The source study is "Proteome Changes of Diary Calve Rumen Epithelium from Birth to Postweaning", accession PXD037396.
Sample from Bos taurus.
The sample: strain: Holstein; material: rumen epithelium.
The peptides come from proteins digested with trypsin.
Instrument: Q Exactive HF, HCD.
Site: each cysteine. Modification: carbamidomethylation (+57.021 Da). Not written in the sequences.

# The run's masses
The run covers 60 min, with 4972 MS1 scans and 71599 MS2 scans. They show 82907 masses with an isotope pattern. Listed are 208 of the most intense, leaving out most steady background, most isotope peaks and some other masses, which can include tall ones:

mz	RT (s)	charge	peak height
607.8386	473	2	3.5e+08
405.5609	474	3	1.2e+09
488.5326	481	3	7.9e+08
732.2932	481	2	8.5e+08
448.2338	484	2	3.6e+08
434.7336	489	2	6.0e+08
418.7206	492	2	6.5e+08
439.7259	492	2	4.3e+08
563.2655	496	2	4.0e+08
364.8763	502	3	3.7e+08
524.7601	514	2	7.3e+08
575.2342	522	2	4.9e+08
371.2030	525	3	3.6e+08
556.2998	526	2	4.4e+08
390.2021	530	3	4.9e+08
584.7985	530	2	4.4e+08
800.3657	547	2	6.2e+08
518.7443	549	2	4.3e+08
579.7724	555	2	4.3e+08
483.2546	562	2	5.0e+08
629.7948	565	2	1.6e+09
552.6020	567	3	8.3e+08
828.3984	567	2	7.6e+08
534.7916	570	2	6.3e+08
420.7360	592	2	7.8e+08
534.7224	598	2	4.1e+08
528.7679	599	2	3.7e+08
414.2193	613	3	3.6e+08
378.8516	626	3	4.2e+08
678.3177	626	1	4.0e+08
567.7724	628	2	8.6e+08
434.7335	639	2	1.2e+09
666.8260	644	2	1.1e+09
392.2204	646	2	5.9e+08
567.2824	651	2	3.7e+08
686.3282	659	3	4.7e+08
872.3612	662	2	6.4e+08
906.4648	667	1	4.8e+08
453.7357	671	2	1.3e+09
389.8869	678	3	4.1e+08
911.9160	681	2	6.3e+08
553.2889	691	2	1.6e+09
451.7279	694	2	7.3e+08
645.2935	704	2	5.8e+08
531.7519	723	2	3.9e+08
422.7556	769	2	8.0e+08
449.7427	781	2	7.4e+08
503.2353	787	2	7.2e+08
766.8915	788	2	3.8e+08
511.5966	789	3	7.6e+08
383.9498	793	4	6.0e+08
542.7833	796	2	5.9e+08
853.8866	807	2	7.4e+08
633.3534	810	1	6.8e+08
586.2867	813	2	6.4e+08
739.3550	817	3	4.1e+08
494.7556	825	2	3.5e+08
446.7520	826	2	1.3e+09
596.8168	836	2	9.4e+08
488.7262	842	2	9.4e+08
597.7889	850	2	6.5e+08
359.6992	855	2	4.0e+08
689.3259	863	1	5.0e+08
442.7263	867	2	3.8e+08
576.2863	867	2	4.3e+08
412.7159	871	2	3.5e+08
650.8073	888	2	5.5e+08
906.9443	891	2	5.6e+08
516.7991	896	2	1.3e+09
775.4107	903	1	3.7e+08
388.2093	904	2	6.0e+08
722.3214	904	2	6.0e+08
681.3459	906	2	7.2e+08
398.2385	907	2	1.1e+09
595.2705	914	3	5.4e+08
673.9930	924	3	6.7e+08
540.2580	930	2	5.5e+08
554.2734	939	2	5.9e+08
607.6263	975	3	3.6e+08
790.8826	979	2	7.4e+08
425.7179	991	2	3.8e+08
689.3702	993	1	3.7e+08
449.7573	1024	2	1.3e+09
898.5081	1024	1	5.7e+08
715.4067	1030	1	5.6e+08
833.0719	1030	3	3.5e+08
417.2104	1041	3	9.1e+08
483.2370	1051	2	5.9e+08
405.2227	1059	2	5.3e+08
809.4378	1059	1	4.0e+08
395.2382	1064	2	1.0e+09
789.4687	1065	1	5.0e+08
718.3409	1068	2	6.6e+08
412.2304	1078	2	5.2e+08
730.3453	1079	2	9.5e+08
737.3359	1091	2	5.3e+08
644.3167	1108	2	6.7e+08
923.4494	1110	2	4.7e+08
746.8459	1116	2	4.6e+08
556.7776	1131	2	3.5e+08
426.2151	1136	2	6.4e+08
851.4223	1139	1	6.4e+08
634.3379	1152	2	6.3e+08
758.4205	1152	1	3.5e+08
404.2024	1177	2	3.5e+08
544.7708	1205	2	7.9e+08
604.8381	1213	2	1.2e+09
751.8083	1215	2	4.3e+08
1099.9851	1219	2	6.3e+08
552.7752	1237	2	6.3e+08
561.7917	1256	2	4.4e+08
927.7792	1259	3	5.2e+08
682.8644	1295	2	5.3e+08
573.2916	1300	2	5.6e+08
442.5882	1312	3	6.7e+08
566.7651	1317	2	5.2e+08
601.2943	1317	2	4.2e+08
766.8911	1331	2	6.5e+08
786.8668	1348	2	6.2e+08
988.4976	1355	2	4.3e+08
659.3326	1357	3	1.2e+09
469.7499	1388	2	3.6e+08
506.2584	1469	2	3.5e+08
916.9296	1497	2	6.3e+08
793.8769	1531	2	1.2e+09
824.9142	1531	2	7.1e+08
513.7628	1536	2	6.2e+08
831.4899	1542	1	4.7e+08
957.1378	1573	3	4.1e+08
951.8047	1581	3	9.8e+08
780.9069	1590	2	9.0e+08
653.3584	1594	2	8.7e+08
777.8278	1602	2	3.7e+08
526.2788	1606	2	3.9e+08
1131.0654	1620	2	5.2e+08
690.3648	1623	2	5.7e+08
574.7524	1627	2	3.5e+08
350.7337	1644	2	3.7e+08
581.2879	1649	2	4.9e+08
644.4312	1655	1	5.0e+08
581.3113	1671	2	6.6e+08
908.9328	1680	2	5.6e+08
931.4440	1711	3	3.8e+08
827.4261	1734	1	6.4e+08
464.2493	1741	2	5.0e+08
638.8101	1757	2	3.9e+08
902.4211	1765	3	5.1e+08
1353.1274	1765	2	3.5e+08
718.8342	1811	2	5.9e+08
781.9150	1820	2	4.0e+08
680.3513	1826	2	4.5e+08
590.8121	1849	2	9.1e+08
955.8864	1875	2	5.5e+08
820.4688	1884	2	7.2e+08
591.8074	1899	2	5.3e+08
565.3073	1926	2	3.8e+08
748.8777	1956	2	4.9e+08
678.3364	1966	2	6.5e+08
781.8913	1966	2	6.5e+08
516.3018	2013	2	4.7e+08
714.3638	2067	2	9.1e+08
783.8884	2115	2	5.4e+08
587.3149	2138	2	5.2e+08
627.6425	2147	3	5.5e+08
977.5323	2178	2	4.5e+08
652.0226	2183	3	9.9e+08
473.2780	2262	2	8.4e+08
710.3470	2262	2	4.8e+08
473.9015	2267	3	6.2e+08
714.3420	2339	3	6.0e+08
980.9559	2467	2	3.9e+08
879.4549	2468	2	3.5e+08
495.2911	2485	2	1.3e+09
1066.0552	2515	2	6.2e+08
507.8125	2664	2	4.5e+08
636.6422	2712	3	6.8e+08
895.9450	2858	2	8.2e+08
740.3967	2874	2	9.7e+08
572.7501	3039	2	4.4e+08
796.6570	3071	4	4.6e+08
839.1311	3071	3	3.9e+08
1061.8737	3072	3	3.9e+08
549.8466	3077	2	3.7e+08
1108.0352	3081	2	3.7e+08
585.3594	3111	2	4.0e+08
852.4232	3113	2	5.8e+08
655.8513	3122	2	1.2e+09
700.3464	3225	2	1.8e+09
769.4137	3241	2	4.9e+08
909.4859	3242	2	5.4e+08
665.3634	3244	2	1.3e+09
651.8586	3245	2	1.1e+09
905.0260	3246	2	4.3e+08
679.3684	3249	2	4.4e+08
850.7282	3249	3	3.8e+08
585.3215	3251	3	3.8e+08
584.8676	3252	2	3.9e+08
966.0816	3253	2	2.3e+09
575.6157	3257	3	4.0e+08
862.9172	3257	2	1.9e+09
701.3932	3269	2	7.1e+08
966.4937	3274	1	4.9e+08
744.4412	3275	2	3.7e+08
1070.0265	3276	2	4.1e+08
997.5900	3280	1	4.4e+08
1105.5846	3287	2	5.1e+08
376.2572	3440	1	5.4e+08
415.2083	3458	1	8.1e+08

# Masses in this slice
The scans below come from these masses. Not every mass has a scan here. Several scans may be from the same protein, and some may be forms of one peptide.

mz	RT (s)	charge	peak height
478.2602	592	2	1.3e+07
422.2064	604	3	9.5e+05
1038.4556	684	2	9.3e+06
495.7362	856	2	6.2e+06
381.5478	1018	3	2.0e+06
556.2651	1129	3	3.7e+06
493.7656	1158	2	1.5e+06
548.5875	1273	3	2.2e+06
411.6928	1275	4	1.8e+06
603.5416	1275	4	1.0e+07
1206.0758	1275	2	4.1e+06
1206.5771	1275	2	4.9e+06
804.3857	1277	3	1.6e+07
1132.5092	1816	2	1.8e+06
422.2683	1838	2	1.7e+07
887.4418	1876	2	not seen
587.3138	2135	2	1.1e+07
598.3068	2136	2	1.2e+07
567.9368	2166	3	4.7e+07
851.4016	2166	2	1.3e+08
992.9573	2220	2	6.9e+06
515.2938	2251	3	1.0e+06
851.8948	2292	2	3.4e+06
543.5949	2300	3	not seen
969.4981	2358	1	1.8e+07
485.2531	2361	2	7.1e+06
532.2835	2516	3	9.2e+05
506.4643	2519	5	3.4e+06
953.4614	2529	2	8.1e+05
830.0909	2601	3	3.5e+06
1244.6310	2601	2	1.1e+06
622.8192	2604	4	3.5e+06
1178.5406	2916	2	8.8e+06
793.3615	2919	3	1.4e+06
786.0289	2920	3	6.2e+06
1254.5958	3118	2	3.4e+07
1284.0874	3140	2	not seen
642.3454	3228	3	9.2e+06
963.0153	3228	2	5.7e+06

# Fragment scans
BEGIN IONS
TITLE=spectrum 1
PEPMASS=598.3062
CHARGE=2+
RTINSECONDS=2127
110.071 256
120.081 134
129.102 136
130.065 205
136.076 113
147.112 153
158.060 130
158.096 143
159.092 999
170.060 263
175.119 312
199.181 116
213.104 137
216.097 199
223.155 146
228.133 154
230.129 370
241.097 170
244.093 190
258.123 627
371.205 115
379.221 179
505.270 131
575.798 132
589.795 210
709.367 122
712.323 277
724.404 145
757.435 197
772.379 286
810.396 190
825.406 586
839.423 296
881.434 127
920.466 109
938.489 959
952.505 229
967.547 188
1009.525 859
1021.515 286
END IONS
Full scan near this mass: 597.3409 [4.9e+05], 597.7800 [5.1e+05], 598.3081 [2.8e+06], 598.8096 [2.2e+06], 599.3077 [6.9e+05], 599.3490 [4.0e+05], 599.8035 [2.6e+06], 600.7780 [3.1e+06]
Putative peptide: WALLQEQGTK with a sodium ion in place of a proton (+21.982 Da); the site is not settled (0.90)
Interpreted peaks:
  129.102 y1-H2O+
  147.112 y1+
  159.092 immonium W
  230.129 a2+
  258.123 b2+
  371.205 b3+
  505.270 y9++
  589.795 prec-NH3++
  712.323 y6+
  825.406 y7+
  938.489 y8+
  1009.525 y9+

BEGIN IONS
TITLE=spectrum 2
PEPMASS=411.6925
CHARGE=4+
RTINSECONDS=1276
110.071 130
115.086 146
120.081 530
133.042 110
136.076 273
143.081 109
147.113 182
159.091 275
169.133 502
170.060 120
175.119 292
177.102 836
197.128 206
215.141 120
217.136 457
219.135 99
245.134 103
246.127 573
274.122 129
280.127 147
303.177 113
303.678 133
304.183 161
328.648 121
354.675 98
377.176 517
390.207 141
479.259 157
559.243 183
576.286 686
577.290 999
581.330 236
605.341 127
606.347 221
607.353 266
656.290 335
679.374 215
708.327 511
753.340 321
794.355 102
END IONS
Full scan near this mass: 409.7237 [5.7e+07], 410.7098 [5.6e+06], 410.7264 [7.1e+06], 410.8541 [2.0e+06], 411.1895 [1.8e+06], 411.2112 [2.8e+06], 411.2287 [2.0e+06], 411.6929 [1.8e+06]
Putative peptide: AGSTALYWACHGGHR (0.60)
Interpreted peaks:
  110.071 immonium H
  133.042 immonium C(cam)
  136.076 immonium Y
  159.091 immonium W
  175.119 y1+
  794.355 y7+

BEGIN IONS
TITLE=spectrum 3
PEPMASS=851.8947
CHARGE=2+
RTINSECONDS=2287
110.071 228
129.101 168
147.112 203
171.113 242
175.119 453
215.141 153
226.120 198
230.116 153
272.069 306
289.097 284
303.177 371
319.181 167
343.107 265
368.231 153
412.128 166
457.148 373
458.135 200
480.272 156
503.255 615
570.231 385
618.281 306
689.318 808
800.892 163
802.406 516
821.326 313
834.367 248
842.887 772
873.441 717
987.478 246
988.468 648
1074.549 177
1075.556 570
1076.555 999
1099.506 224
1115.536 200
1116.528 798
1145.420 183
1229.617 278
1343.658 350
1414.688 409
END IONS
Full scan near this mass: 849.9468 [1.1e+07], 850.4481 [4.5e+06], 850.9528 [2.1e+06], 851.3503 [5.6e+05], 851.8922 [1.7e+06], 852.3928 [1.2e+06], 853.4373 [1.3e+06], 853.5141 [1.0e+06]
Putative peptide: QCANLQN[Deamidated]AIADAEQR (0.95)
Interpreted peaks:
  175.119 y1+
  272.069 b2-NH3+
  289.097 b2+
  303.177 y2+
  343.107 b3-NH3+
  457.148 b4-NH3+
  503.255 y4+
  570.231 b5-NH3+
  618.281 y5+
  689.318 y6+
  802.406 y7+
  842.887 prec-H2O++
  873.441 y8+
  988.468 y9+
  1099.506 y10-NH3+
  1116.528 y10+
  1229.617 y11+
  1343.658 y12+
  1414.688 y13+

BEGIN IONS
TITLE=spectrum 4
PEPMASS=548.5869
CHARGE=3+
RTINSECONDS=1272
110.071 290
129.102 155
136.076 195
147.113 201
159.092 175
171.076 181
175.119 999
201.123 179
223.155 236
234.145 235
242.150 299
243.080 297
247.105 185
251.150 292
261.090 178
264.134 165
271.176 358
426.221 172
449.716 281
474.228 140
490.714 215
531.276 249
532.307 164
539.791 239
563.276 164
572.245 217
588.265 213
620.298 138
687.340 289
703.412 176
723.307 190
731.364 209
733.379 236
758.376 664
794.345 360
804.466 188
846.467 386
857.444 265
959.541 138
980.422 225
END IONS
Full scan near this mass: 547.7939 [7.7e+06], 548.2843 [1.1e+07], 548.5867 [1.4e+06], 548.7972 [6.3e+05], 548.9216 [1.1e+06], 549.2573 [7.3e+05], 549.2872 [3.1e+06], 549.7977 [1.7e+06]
Putative peptide: AGSTALYWACHGGHR (0.99)
Interpreted peaks:
  110.071 immonium H
  136.076 immonium Y
  159.092 immonium W
  175.119 y1+
  426.221 y4+
  490.714 y8++
  563.276 y5+
  572.245 y9++
  723.307 y6+
  794.345 y7+
  980.422 y8+

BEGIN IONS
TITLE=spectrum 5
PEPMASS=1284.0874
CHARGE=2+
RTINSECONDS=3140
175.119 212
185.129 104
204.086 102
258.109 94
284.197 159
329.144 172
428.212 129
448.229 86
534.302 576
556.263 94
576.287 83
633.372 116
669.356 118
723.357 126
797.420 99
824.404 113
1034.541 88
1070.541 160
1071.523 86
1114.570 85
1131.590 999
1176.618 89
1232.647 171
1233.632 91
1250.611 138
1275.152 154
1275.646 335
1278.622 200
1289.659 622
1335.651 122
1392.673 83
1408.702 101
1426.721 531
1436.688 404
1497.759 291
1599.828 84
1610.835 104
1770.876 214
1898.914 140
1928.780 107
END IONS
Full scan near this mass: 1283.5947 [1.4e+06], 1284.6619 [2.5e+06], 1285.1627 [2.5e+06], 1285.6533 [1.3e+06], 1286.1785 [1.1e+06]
Putative peptide: unassigned

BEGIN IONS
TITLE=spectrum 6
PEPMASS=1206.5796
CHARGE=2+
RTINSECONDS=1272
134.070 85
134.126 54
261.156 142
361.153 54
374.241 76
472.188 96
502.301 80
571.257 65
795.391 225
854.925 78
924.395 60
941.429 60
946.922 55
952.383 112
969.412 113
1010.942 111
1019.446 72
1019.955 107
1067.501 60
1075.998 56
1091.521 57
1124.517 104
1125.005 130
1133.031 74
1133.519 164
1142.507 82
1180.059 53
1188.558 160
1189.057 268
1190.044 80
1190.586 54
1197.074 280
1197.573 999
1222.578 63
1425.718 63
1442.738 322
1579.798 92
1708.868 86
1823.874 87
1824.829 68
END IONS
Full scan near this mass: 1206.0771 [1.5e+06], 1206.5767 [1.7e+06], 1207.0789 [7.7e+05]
Putative peptide: QTMQVDEHPRPQTTMEQLNK at M+1 (0.99)
Interpreted peaks:
  261.156 y2+
  361.153 b3+
  374.241 y3+
  472.188 b4-NH3+
  502.301 y4+
  571.257 b5-NH3+
  854.925 y14++
  946.922 b16-NH3++
  952.383 b8-NH3+
  969.412 b8+
  1010.942 b17-NH3++
  1019.446 b17++
  1019.955 b17++ 13C
  1067.501 b18-NH3++
  1075.998 b18++
  1091.521 y18++
  1124.517 b19-NH3++
  1133.031 b19++
  1133.519 y19-NH3++
  1197.074 prec-H2O++
  1197.573 prec-NH3++
  1222.578 b10+
  1425.718 y12-NH3+
  1442.738 y12+
  1579.798 y13+
  1708.868 y14+
  1823.874 y15+

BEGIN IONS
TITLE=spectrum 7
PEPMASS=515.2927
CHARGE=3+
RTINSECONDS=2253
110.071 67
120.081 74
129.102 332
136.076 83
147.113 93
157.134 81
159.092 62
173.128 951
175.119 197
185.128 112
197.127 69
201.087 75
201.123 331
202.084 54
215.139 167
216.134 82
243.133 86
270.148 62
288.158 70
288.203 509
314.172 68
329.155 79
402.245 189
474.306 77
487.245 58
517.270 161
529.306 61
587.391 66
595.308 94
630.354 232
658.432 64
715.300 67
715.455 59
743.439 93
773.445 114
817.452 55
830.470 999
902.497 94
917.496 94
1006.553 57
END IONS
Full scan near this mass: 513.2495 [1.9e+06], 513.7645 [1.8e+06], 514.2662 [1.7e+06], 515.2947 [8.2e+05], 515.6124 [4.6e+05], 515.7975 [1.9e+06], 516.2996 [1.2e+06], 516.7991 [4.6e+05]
Putative peptide: SKLAELEDALQKAK (0.99)
Interpreted peaks:
  129.102 y1-H2O+
  147.113 y1+
  201.123 y2-NH3+
  216.134 b2+
  474.306 y4+
  529.306 b5+
  587.391 y5+
  658.432 y6+
  773.445 y7+
  902.497 y8+

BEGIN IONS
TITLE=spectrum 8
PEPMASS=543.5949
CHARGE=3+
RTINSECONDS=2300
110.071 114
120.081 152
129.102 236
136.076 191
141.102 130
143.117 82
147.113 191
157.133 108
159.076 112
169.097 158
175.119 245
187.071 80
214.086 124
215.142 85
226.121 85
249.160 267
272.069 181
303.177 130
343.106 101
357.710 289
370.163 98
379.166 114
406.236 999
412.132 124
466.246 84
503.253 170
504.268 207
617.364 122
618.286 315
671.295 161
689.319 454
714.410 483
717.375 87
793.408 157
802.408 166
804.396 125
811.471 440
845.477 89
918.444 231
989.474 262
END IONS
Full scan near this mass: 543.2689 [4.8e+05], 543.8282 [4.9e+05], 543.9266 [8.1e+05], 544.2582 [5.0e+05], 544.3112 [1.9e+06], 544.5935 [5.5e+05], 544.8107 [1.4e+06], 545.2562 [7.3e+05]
Putative peptide: [Gln->pyro-Glu]-QCATLQAAIADAEQR (0.99)
Interpreted peaks:
  175.119 y1+
  272.069 b2+
  303.177 y2+
  343.106 b3+
  503.253 y4+
  618.286 y5+
  689.319 y6+
  802.408 y7+

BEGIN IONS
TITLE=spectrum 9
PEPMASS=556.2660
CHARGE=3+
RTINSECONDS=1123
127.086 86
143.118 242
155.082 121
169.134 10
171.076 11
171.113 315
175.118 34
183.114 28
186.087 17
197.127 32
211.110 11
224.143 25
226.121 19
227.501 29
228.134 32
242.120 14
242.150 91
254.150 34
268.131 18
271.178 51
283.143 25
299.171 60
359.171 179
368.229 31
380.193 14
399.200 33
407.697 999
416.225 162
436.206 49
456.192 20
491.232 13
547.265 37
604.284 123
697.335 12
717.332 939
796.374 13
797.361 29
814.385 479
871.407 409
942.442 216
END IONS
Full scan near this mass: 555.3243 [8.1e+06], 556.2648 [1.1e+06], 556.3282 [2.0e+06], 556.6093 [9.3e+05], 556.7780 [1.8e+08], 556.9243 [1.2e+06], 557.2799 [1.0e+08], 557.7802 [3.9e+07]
Putative peptide: unassigned

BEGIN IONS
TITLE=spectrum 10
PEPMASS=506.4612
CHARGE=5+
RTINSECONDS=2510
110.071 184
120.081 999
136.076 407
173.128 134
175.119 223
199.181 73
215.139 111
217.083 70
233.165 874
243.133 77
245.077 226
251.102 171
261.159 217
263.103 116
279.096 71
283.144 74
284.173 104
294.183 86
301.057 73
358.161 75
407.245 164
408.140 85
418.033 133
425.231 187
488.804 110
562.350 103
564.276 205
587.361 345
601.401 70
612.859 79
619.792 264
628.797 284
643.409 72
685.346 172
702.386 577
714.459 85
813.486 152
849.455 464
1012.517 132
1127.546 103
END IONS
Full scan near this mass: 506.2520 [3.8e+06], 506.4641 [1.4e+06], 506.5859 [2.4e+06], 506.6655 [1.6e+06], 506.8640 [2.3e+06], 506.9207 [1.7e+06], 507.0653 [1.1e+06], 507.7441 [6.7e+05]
Putative peptide: GPDELHYTYLDTFGRPVIVAHK (0.60)
Interpreted peaks:
  110.071 immonium H
  120.081 immonium F
  136.076 immonium Y
  284.173 y2+
  358.161 internal DEL
  488.804 y9++
  562.350 y10++
  612.859 y11++

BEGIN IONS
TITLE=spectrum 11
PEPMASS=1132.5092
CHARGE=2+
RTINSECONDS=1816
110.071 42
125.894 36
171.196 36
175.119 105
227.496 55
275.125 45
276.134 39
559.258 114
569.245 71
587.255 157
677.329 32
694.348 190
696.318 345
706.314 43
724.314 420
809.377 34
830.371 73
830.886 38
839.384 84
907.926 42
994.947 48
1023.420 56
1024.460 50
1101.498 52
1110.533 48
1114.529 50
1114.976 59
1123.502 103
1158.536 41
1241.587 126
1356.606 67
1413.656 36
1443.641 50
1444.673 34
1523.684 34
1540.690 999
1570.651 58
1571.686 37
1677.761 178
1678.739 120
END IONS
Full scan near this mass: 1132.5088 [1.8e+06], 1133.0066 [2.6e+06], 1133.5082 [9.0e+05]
Putative peptide: FQSSHHPSDMTSLDQYVER (0.99)
Interpreted peaks:
  110.071 immonium H
  175.119 y1+
  275.125 internal HH
  276.134 b2+
  559.258 a5+
  569.245 b5-H2O+
  587.255 b5+
  677.329 y5-NH3+
  694.348 y5+
  696.318 a6+
  706.314 b6-H2O+
  724.314 b6+
  809.377 y6+
  830.371 y14-H2O++
  839.384 y14++
  994.947 y17++
  1023.420 b9+
  1110.533 y9+
  1123.502 prec-H2O++
  1241.587 y10+
  1356.606 y11+
  1443.641 y12+
  1523.684 y13-NH3+
  1540.690 y13+
  1570.651 b14+
  1677.761 y14+

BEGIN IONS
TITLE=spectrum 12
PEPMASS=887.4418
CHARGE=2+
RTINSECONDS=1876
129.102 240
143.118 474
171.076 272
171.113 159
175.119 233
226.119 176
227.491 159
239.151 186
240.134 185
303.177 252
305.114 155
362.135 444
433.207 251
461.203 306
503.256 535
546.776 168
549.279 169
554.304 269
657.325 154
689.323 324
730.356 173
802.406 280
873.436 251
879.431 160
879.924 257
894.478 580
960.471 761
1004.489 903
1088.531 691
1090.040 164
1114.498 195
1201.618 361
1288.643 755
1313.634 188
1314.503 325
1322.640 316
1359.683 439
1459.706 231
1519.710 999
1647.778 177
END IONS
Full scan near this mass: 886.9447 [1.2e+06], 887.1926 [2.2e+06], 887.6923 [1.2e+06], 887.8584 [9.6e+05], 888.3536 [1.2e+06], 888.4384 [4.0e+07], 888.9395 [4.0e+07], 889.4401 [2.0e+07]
Compared with scan 8, the neutral mass is about 145.11 Da heavier. Shared peaks include scan 8's y1+, y2+, y4+, y6+ and y7+.
Putative peptide: KQCATLQAAIADAEQR (0.90)
Interpreted peaks:
  175.119 y1+
  239.151 b2-H2O+
  240.134 b2-NH3+
  303.177 y2+
  503.256 y4+
  689.323 y6+
  802.406 y7+
  873.436 y8+

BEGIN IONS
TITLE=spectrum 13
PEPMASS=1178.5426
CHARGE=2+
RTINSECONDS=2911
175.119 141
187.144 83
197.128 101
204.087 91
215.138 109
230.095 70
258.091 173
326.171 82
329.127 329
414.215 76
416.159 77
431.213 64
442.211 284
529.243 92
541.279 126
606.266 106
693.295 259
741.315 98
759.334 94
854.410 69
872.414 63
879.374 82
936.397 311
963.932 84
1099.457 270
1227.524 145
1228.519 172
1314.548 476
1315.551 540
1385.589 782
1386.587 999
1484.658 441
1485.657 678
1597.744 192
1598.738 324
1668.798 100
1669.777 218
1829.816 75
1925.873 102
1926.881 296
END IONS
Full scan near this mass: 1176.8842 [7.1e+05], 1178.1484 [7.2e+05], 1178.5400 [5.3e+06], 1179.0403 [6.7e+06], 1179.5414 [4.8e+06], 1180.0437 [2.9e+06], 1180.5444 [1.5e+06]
Putative peptide: LTESPCALVASQYGWSGNMER (0.99)
Interpreted peaks:
  175.119 y1+
  187.144 a2+
  197.128 b2-H2O+
  215.138 b2+
  230.095 internal PC-CO
  258.091 internal PC
  326.171 b3-H2O+
  329.127 internal PCA
  416.159 internal SPCA
  431.213 b4+
  442.211 internal PCAL
  541.279 internal PCALV
  606.266 y5+
  693.295 y6+
  741.315 b7-H2O+
  759.334 b7+
  854.410 b8-H2O+
  872.414 b8+
  879.374 y7+
  936.397 y8+
  1099.457 y9+
  1227.524 y10+
  1228.519 y10+ 13C
  1314.548 y11+
  1315.551 y11+ 13C
  1385.589 y12+
  1386.587 y12+ 13C
  1484.658 y13+
  1485.657 y13+ 13C
  1597.744 y14+
  1598.738 y14+ 13C
  1668.798 y15+
  1925.873 y17+

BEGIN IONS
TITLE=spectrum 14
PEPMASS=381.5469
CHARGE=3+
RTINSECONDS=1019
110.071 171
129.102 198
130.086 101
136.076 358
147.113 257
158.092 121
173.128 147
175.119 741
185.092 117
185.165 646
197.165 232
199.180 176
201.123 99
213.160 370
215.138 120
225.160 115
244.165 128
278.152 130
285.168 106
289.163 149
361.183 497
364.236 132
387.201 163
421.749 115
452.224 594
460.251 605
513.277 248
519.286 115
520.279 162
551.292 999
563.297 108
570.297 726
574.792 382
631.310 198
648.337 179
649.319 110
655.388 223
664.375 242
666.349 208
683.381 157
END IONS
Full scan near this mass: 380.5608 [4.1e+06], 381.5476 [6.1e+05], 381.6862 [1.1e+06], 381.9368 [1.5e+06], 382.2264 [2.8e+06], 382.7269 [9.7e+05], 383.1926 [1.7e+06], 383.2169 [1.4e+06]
Putative peptide: RQLDGIVGER (0.99)
Interpreted peaks:
  158.092 y1-NH3+
  175.119 y1+
  285.168 b2+
  361.183 y3+
  460.251 y4+
  513.277 b4+
  570.297 b5+
  655.388 a6+
  666.349 b6-NH3+
  683.381 b6+

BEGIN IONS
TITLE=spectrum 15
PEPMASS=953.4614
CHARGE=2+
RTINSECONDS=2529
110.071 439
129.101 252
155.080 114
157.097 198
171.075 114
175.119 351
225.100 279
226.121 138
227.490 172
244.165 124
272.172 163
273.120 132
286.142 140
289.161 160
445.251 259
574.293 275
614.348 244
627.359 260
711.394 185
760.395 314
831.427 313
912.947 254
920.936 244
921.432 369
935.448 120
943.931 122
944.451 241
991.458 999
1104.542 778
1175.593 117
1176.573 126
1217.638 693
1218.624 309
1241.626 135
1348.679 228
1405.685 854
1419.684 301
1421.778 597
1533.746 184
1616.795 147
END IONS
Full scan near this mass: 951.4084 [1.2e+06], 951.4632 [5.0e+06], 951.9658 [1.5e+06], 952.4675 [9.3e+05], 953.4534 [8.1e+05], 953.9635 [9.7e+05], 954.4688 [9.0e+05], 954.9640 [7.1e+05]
Putative peptide: GVESQGMLLCASVEGVNR (0.99)
Interpreted peaks:
  129.101 a2+
  157.097 b2+
  175.119 y1+
  273.120 internal SQG
  286.142 b3+
  289.161 y2+
  445.251 y4+
  574.293 y5+
  760.395 y7+
  831.427 y8+
  944.451 prec-H2O++
  991.458 y9+
  1104.542 y10+
  1217.638 y11+
  1348.679 y12+
  1405.685 y13+
  1533.746 y14+

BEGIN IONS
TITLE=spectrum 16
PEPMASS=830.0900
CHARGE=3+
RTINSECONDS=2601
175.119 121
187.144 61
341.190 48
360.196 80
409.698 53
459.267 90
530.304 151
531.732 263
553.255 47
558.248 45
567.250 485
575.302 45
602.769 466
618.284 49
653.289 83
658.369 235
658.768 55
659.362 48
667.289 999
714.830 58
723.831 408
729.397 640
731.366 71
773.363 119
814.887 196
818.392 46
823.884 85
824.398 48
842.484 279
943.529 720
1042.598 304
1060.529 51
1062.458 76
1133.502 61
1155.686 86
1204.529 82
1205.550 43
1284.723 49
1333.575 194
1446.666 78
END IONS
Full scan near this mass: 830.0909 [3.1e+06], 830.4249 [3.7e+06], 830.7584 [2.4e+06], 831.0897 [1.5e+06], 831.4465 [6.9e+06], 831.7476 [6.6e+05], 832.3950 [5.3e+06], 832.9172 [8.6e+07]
Putative peptide: SPRPHNEEDAAELVTIAQAVNAR (0.99)
Interpreted peaks:
  175.119 y1+
  341.190 b3+
  360.196 y3+
  409.698 b7++
  459.267 y4+
  530.304 y5+
  531.732 b9++
  558.248 b10-H2O++
  567.250 b10++
  575.302 b5+
  602.769 b11++
  658.369 y6+
  667.289 b12++
  714.830 b13-H2O++
  723.831 b13++
  729.397 y7+
  773.363 b14++
  814.887 b15-H2O++
  818.392 b7+
  823.884 b15++
  842.484 y8+
  943.529 y9+
  1042.598 y10+
  1062.458 b9+
  1133.502 b10+
  1155.686 y11+
  1204.529 b11+
  1284.723 y12+
  1333.575 b12+
  1446.666 b13+

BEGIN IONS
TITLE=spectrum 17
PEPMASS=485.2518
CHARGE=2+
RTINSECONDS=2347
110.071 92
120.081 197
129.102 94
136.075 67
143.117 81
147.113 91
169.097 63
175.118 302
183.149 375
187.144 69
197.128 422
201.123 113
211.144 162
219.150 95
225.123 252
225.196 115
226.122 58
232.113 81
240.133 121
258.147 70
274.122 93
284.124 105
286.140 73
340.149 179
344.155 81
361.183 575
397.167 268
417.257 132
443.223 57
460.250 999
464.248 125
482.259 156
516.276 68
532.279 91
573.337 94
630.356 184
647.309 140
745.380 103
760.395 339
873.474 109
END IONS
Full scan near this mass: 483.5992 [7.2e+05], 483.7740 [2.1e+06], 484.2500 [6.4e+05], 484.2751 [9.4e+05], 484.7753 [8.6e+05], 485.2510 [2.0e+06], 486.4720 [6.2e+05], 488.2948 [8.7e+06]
Relative to scan 14, the neutral mass is about 173.13 Da lighter. Shared peaks include that scan's y1+, y3+ and y4+. Shifted by that mass: that scan's b4+ to 340.149 (b3+ here), b5+ to 397.167 (b4+ here).
Putative peptide: [Gln->pyro-Glu]-QLDGIVGER (0.99)
Interpreted peaks:
  175.118 y1+
  197.128 a2+
  225.123 b2+
  286.140 internal LDG
  340.149 b3+
  344.155 y3-NH3+
  361.183 y3+
  397.167 b4+
  443.223 y4-NH3+
  460.250 y4+
  573.337 y5+
  630.356 y6+
  745.380 y7+

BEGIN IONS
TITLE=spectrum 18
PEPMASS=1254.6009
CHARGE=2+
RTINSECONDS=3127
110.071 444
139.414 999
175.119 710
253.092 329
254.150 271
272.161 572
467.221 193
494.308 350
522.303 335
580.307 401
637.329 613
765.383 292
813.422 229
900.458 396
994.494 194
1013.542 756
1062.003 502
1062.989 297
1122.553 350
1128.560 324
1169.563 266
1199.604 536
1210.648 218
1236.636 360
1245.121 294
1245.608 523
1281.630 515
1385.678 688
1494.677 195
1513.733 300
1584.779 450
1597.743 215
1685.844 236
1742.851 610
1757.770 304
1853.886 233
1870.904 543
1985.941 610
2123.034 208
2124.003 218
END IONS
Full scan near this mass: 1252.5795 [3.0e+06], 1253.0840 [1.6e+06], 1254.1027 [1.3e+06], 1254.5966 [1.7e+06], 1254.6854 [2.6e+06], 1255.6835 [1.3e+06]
Putative peptide: AVTLHDQGTAQWADLSSQFYLR at M+1 (0.90)
Interpreted peaks:
  110.071 immonium H
  175.119 y1+
  253.092 internal HD
  254.150 b3-H2O+
  272.161 b3+
  467.221 internal TLHD
  494.308 a5+
  522.303 b5+
  637.329 b6+
  765.383 b7+
  813.422 y6+
  900.458 y7+
  994.494 b10+
  1013.542 y8+
  1062.003 y18++
  1122.553 b11+
  1128.560 y9+
  1199.604 y10+
  1245.121 prec-H2O++
  1245.608 prec-NH3++
  1385.678 y11+
  1494.677 b14+
  1513.733 y12+
  1584.779 y13+
  1685.844 y14+
  1742.851 y15+
  1853.886 y16-NH3+
  1870.904 y16+
  1985.941 y17+

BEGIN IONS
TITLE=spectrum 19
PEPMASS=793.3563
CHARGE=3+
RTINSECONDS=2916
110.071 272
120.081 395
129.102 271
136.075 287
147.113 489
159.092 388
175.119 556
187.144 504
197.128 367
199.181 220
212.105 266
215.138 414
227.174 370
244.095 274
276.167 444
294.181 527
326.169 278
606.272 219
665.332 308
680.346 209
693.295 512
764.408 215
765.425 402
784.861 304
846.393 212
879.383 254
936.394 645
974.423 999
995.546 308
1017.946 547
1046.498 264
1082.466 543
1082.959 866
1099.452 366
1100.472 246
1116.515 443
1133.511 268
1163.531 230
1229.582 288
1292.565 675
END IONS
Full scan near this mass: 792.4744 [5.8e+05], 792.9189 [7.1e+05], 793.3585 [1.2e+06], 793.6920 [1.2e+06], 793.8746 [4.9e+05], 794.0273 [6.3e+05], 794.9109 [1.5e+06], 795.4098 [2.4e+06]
Putative peptide: no reliable match

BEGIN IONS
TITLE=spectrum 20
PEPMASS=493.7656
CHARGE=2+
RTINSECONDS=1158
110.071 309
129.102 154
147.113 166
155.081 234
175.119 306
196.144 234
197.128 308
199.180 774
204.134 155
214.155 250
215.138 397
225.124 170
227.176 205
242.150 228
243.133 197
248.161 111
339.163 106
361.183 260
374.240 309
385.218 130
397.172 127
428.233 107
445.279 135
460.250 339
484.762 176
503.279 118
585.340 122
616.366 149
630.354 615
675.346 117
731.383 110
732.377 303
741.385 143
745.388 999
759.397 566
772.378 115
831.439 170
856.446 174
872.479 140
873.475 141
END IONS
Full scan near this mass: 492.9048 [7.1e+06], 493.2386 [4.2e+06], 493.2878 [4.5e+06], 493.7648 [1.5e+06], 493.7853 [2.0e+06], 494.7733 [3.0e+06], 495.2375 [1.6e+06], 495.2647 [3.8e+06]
Relative to scan 17, the neutral mass is about 17.03 Da heavier. The peaks in common include that scan's y1+, y3+, y4+, y6+ and y7+. Moved by the same mass: scan 17's b2+ to 242.150.
Putative peptide: QLDGIVGER (0.99)
Interpreted peaks:
  175.119 y1+
  214.155 a2+
  225.124 b2-NH3+
  242.150 b2+
  339.163 b3-H2O+
  361.183 y3+
  397.172 b4-NH3+
  460.250 y4+
  484.762 prec-H2O++
  630.354 y6+
  745.388 y7+

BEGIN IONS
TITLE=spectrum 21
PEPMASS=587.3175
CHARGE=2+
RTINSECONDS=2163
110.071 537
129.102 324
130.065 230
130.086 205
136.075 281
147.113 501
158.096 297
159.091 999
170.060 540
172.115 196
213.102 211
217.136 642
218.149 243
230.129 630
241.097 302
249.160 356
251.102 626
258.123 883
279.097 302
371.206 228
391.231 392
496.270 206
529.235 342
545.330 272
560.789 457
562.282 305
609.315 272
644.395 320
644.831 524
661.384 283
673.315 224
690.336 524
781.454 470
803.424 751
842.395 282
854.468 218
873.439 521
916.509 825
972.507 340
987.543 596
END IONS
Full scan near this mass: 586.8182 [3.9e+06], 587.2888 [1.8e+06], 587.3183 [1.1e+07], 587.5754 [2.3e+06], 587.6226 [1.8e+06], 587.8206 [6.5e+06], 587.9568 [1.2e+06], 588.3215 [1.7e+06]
Compared with scan 1, the neutral mass is about 21.98 Da lighter. Shared peaks include scan 1's b2+, b3+ and y1+. Shifted by that mass: scan 1's y6+ to 690.336, y7+ to 803.424, y8+ to 916.509, y9+ to 987.543.
Putative peptide: WALLQEQGTK (0.99)
Interpreted peaks:
  129.102 y1-H2O+
  130.086 y1-NH3+
  147.113 y1+
  159.091 immonium W
  230.129 a2+
  258.123 b2+
  371.206 b3+
  562.282 y5+
  673.315 y6-NH3+
  690.336 y6+
  803.424 y7+
  916.509 y8+
  987.543 y9+

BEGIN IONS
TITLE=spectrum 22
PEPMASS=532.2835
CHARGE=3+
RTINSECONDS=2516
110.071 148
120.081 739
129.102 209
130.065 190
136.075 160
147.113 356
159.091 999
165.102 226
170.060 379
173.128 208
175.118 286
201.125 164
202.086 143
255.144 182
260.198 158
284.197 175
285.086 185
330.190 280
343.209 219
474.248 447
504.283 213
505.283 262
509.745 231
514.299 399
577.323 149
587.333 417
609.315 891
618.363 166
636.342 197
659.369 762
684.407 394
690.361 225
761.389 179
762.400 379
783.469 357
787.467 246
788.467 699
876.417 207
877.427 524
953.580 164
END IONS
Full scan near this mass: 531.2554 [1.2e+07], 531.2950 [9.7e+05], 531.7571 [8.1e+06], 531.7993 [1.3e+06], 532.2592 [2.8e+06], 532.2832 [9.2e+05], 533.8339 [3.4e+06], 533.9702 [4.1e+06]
Putative peptide: IHLMNPMVPGLTGSK (0.60)
Interpreted peaks:
  110.071 immonium H
  129.102 y1-H2O+
  147.113 y1+
  330.190 y7++
  609.315 b5+
  659.369 y7+

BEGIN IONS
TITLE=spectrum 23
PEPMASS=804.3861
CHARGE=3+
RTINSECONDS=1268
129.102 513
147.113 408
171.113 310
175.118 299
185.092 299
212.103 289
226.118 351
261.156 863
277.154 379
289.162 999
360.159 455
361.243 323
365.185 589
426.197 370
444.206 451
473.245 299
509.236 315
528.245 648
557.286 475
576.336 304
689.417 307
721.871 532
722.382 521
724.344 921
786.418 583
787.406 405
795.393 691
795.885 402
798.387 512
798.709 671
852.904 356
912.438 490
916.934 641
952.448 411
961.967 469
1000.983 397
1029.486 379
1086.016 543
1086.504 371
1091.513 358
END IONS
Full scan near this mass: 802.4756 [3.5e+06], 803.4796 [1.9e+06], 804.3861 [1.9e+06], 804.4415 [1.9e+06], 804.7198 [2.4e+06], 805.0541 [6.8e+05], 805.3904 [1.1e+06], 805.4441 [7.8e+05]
Putative peptide: QTMQVDEHPRPQTTMEQLNK (0.90)
Interpreted peaks:
  129.102 y1-H2O+
  147.113 y1+
  212.103 b2-H2O+
  261.156 y2+
  721.871 y12++
  724.344 b12++
  798.387 prec-H2O+++
  798.709 prec-NH3+++
  912.438 y15++
  961.967 y16++
  1091.513 y18++

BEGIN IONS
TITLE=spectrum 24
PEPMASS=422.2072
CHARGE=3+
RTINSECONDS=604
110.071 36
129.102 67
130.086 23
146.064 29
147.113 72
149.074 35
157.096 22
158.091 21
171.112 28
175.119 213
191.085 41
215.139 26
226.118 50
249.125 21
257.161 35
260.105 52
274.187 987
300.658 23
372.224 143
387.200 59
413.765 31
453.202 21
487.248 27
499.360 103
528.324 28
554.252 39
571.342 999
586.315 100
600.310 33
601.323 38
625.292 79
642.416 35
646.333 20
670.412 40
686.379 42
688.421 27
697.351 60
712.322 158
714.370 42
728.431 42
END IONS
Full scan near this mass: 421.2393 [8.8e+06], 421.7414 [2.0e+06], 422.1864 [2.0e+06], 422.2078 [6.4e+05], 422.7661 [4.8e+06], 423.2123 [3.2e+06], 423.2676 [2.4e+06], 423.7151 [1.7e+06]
Putative peptide: LKTEGSNLCDK (0.60); else DGQRSSIMDVR at M+1 (0.05)
More than one peptide fits the precursor and some of the fragments.
Interpreted peaks (best match):
  129.102 y1-H2O+
  130.086 y1-NH3+
  147.113 y1+

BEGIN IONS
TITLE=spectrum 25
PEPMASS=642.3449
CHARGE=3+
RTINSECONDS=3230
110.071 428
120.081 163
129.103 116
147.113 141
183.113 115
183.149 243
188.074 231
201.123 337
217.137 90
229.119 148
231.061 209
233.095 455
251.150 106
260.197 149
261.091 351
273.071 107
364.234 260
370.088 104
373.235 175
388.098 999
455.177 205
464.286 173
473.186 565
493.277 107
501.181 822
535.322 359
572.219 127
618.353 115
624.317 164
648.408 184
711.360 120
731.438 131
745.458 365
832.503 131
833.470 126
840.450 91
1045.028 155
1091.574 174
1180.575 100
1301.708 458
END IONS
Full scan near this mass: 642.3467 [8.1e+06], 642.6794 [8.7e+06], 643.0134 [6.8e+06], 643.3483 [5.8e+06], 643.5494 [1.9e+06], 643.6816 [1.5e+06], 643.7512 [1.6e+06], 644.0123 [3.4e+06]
Putative peptide: MELLHPLGSDSPIAGFLK (0.99)
Interpreted peaks:
  110.071 immonium H
  120.081 immonium F
  129.103 y1-H2O+
  147.113 y1+
  233.095 a2+
  251.150 internal LH
  260.197 y2+
  261.091 b2+
  364.234 internal LLH
  373.235 y7++
  464.286 y4+
  493.277 internal ELLH
  535.322 y5+
  624.317 b5+
  648.408 y6+
  745.458 y7+
  1091.574 y11+
  1180.575 b11+
  1301.708 y13+

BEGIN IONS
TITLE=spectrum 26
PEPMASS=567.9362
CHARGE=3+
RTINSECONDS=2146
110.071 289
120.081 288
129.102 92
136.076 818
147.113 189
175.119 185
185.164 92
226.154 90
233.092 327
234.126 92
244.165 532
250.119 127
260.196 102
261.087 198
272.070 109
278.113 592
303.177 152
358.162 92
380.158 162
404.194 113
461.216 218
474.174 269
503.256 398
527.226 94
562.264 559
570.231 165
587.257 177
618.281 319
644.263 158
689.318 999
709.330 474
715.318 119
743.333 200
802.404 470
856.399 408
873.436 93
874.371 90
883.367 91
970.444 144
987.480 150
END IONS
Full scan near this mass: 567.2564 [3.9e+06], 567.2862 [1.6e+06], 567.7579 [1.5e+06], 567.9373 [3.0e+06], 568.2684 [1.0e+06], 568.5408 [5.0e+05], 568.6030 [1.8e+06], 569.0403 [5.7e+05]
Against scan 3, the neutral mass is about 0.99 Da lighter. Shared peaks include that scan's y1+, y2+, y4+, y5+, y6+, y7+ and y8+. Moved by the same mass: scan 3's y9+ to 987.480.
Putative peptide: QCANLQNAIADAEQR (0.99)
Interpreted peaks:
  175.119 y1+
  272.070 b2-NH3+
  303.177 y2+
  474.174 b4+
  503.256 y4+
  562.264 prec-NH3+++
  570.231 b5-NH3+
  587.257 b5+
  618.281 y5+
  689.318 y6+
  715.318 b6+
  802.404 y7+
  856.399 y8-NH3+
  873.436 y8+
  883.367 b8-NH3+
  970.444 y9-NH3+
  987.480 y9+

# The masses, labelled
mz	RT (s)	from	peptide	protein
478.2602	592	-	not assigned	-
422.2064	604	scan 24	LKTEGSNLCDK (uncertain)	a variant or close relative of RPN1, if the peptide is right
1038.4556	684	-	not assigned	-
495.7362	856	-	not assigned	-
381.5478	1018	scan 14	RQLDGIVGER	KRT5 (or a close relative)
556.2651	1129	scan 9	not assigned	-
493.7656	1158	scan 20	QLDGIVGER	KRT5 (or a close relative)
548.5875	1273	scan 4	AGSTALYWACHGGHR	OSTF1
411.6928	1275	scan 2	AGSTALYWACHGGHR (uncertain)	OSTF1, if the peptide is right
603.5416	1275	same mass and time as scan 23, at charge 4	QTMQVDEHPRPQTTMEQLNK	ACAA2
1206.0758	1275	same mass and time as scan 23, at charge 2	QTMQVDEHPRPQTTMEQLNK	ACAA2
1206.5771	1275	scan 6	QTMQVDEHPRPQTTMEQLNK at M+1	ACAA2
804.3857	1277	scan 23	QTMQVDEHPRPQTTMEQLNK	ACAA2
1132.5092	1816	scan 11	FQSSHHPSDMTSLDQYVER	HSP90B1
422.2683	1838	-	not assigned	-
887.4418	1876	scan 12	KQCATLQAAIADAEQR	a variant or close relative of KRT5
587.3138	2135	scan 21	WALLQEQGTK	KRT5 (or a close relative)
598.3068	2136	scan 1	WALLQEQGTK + a sodium ion in place of a proton (+21.982 Da) (site open)	KRT5 (or a close relative)
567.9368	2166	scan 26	QCANLQNAIADAEQR	KRT5 (or a close relative)
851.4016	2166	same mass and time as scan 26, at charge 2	QCANLQNAIADAEQR	KRT5 (or a close relative)
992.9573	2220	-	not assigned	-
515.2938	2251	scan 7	SKLAELEDALQKAK	KRT5 (or a close relative)
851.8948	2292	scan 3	QCANLQN[Deamidated]AIADAEQR	KRT5 (or a close relative)
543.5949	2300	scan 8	[Gln->pyro-Glu]-QCATLQAAIADAEQR	a variant or close relative of KRT5
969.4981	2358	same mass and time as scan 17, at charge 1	[Gln->pyro-Glu]-QLDGIVGER	KRT5 (or a close relative)
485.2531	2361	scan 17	[Gln->pyro-Glu]-QLDGIVGER	KRT5 (or a close relative)
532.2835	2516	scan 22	IHLMNPMVPGLTGSK (uncertain)	YARS1, if the peptide is right
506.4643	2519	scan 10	GPDELHYTYLDTFGRPVIVAHK (uncertain)	RPN1, if the peptide is right
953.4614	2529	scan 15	GVESQGMLLCASVEGVNR	a variant or close relative of YARS1
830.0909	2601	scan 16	SPRPHNEEDAAELVTIAQAVNAR	UBA1
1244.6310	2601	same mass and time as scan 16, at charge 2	SPRPHNEEDAAELVTIAQAVNAR	UBA1
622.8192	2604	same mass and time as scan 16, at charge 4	SPRPHNEEDAAELVTIAQAVNAR	UBA1
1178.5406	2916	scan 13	LTESPCALVASQYGWSGNMER	HSP90B1
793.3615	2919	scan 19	not assigned	-
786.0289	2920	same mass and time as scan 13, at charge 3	LTESPCALVASQYGWSGNMER	HSP90B1
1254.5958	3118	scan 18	AVTLHDQGTAQWADLSSQFYLR at M+1	UBA1
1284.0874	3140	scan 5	not assigned	-
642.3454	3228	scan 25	MELLHPLGSDSPIAGFLK	MCEE
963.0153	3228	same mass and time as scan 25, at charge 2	MELLHPLGSDSPIAGFLK	MCEE

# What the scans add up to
- Scans 1, 3, 7, 8, 12, 14, 17, 20, 21 and 26: 7 peptides of Keratin, type II cytoskeletal 5 (KRT5, Q5XQN5) or of its close relatives.
- Scans 11 and 13: 2 peptides of Endoplasmin (HSP90B1, Q95M18). These scans cover residues 512-530 and 640-660 of its 804 residues.
- Scans 16 and 18: 2 peptides of Ubiquitin-like modifier-activating enzyme 1 (UBA1, A3KMV5). These scans cover residues 98-119 and 346-368 of its 1058 residues.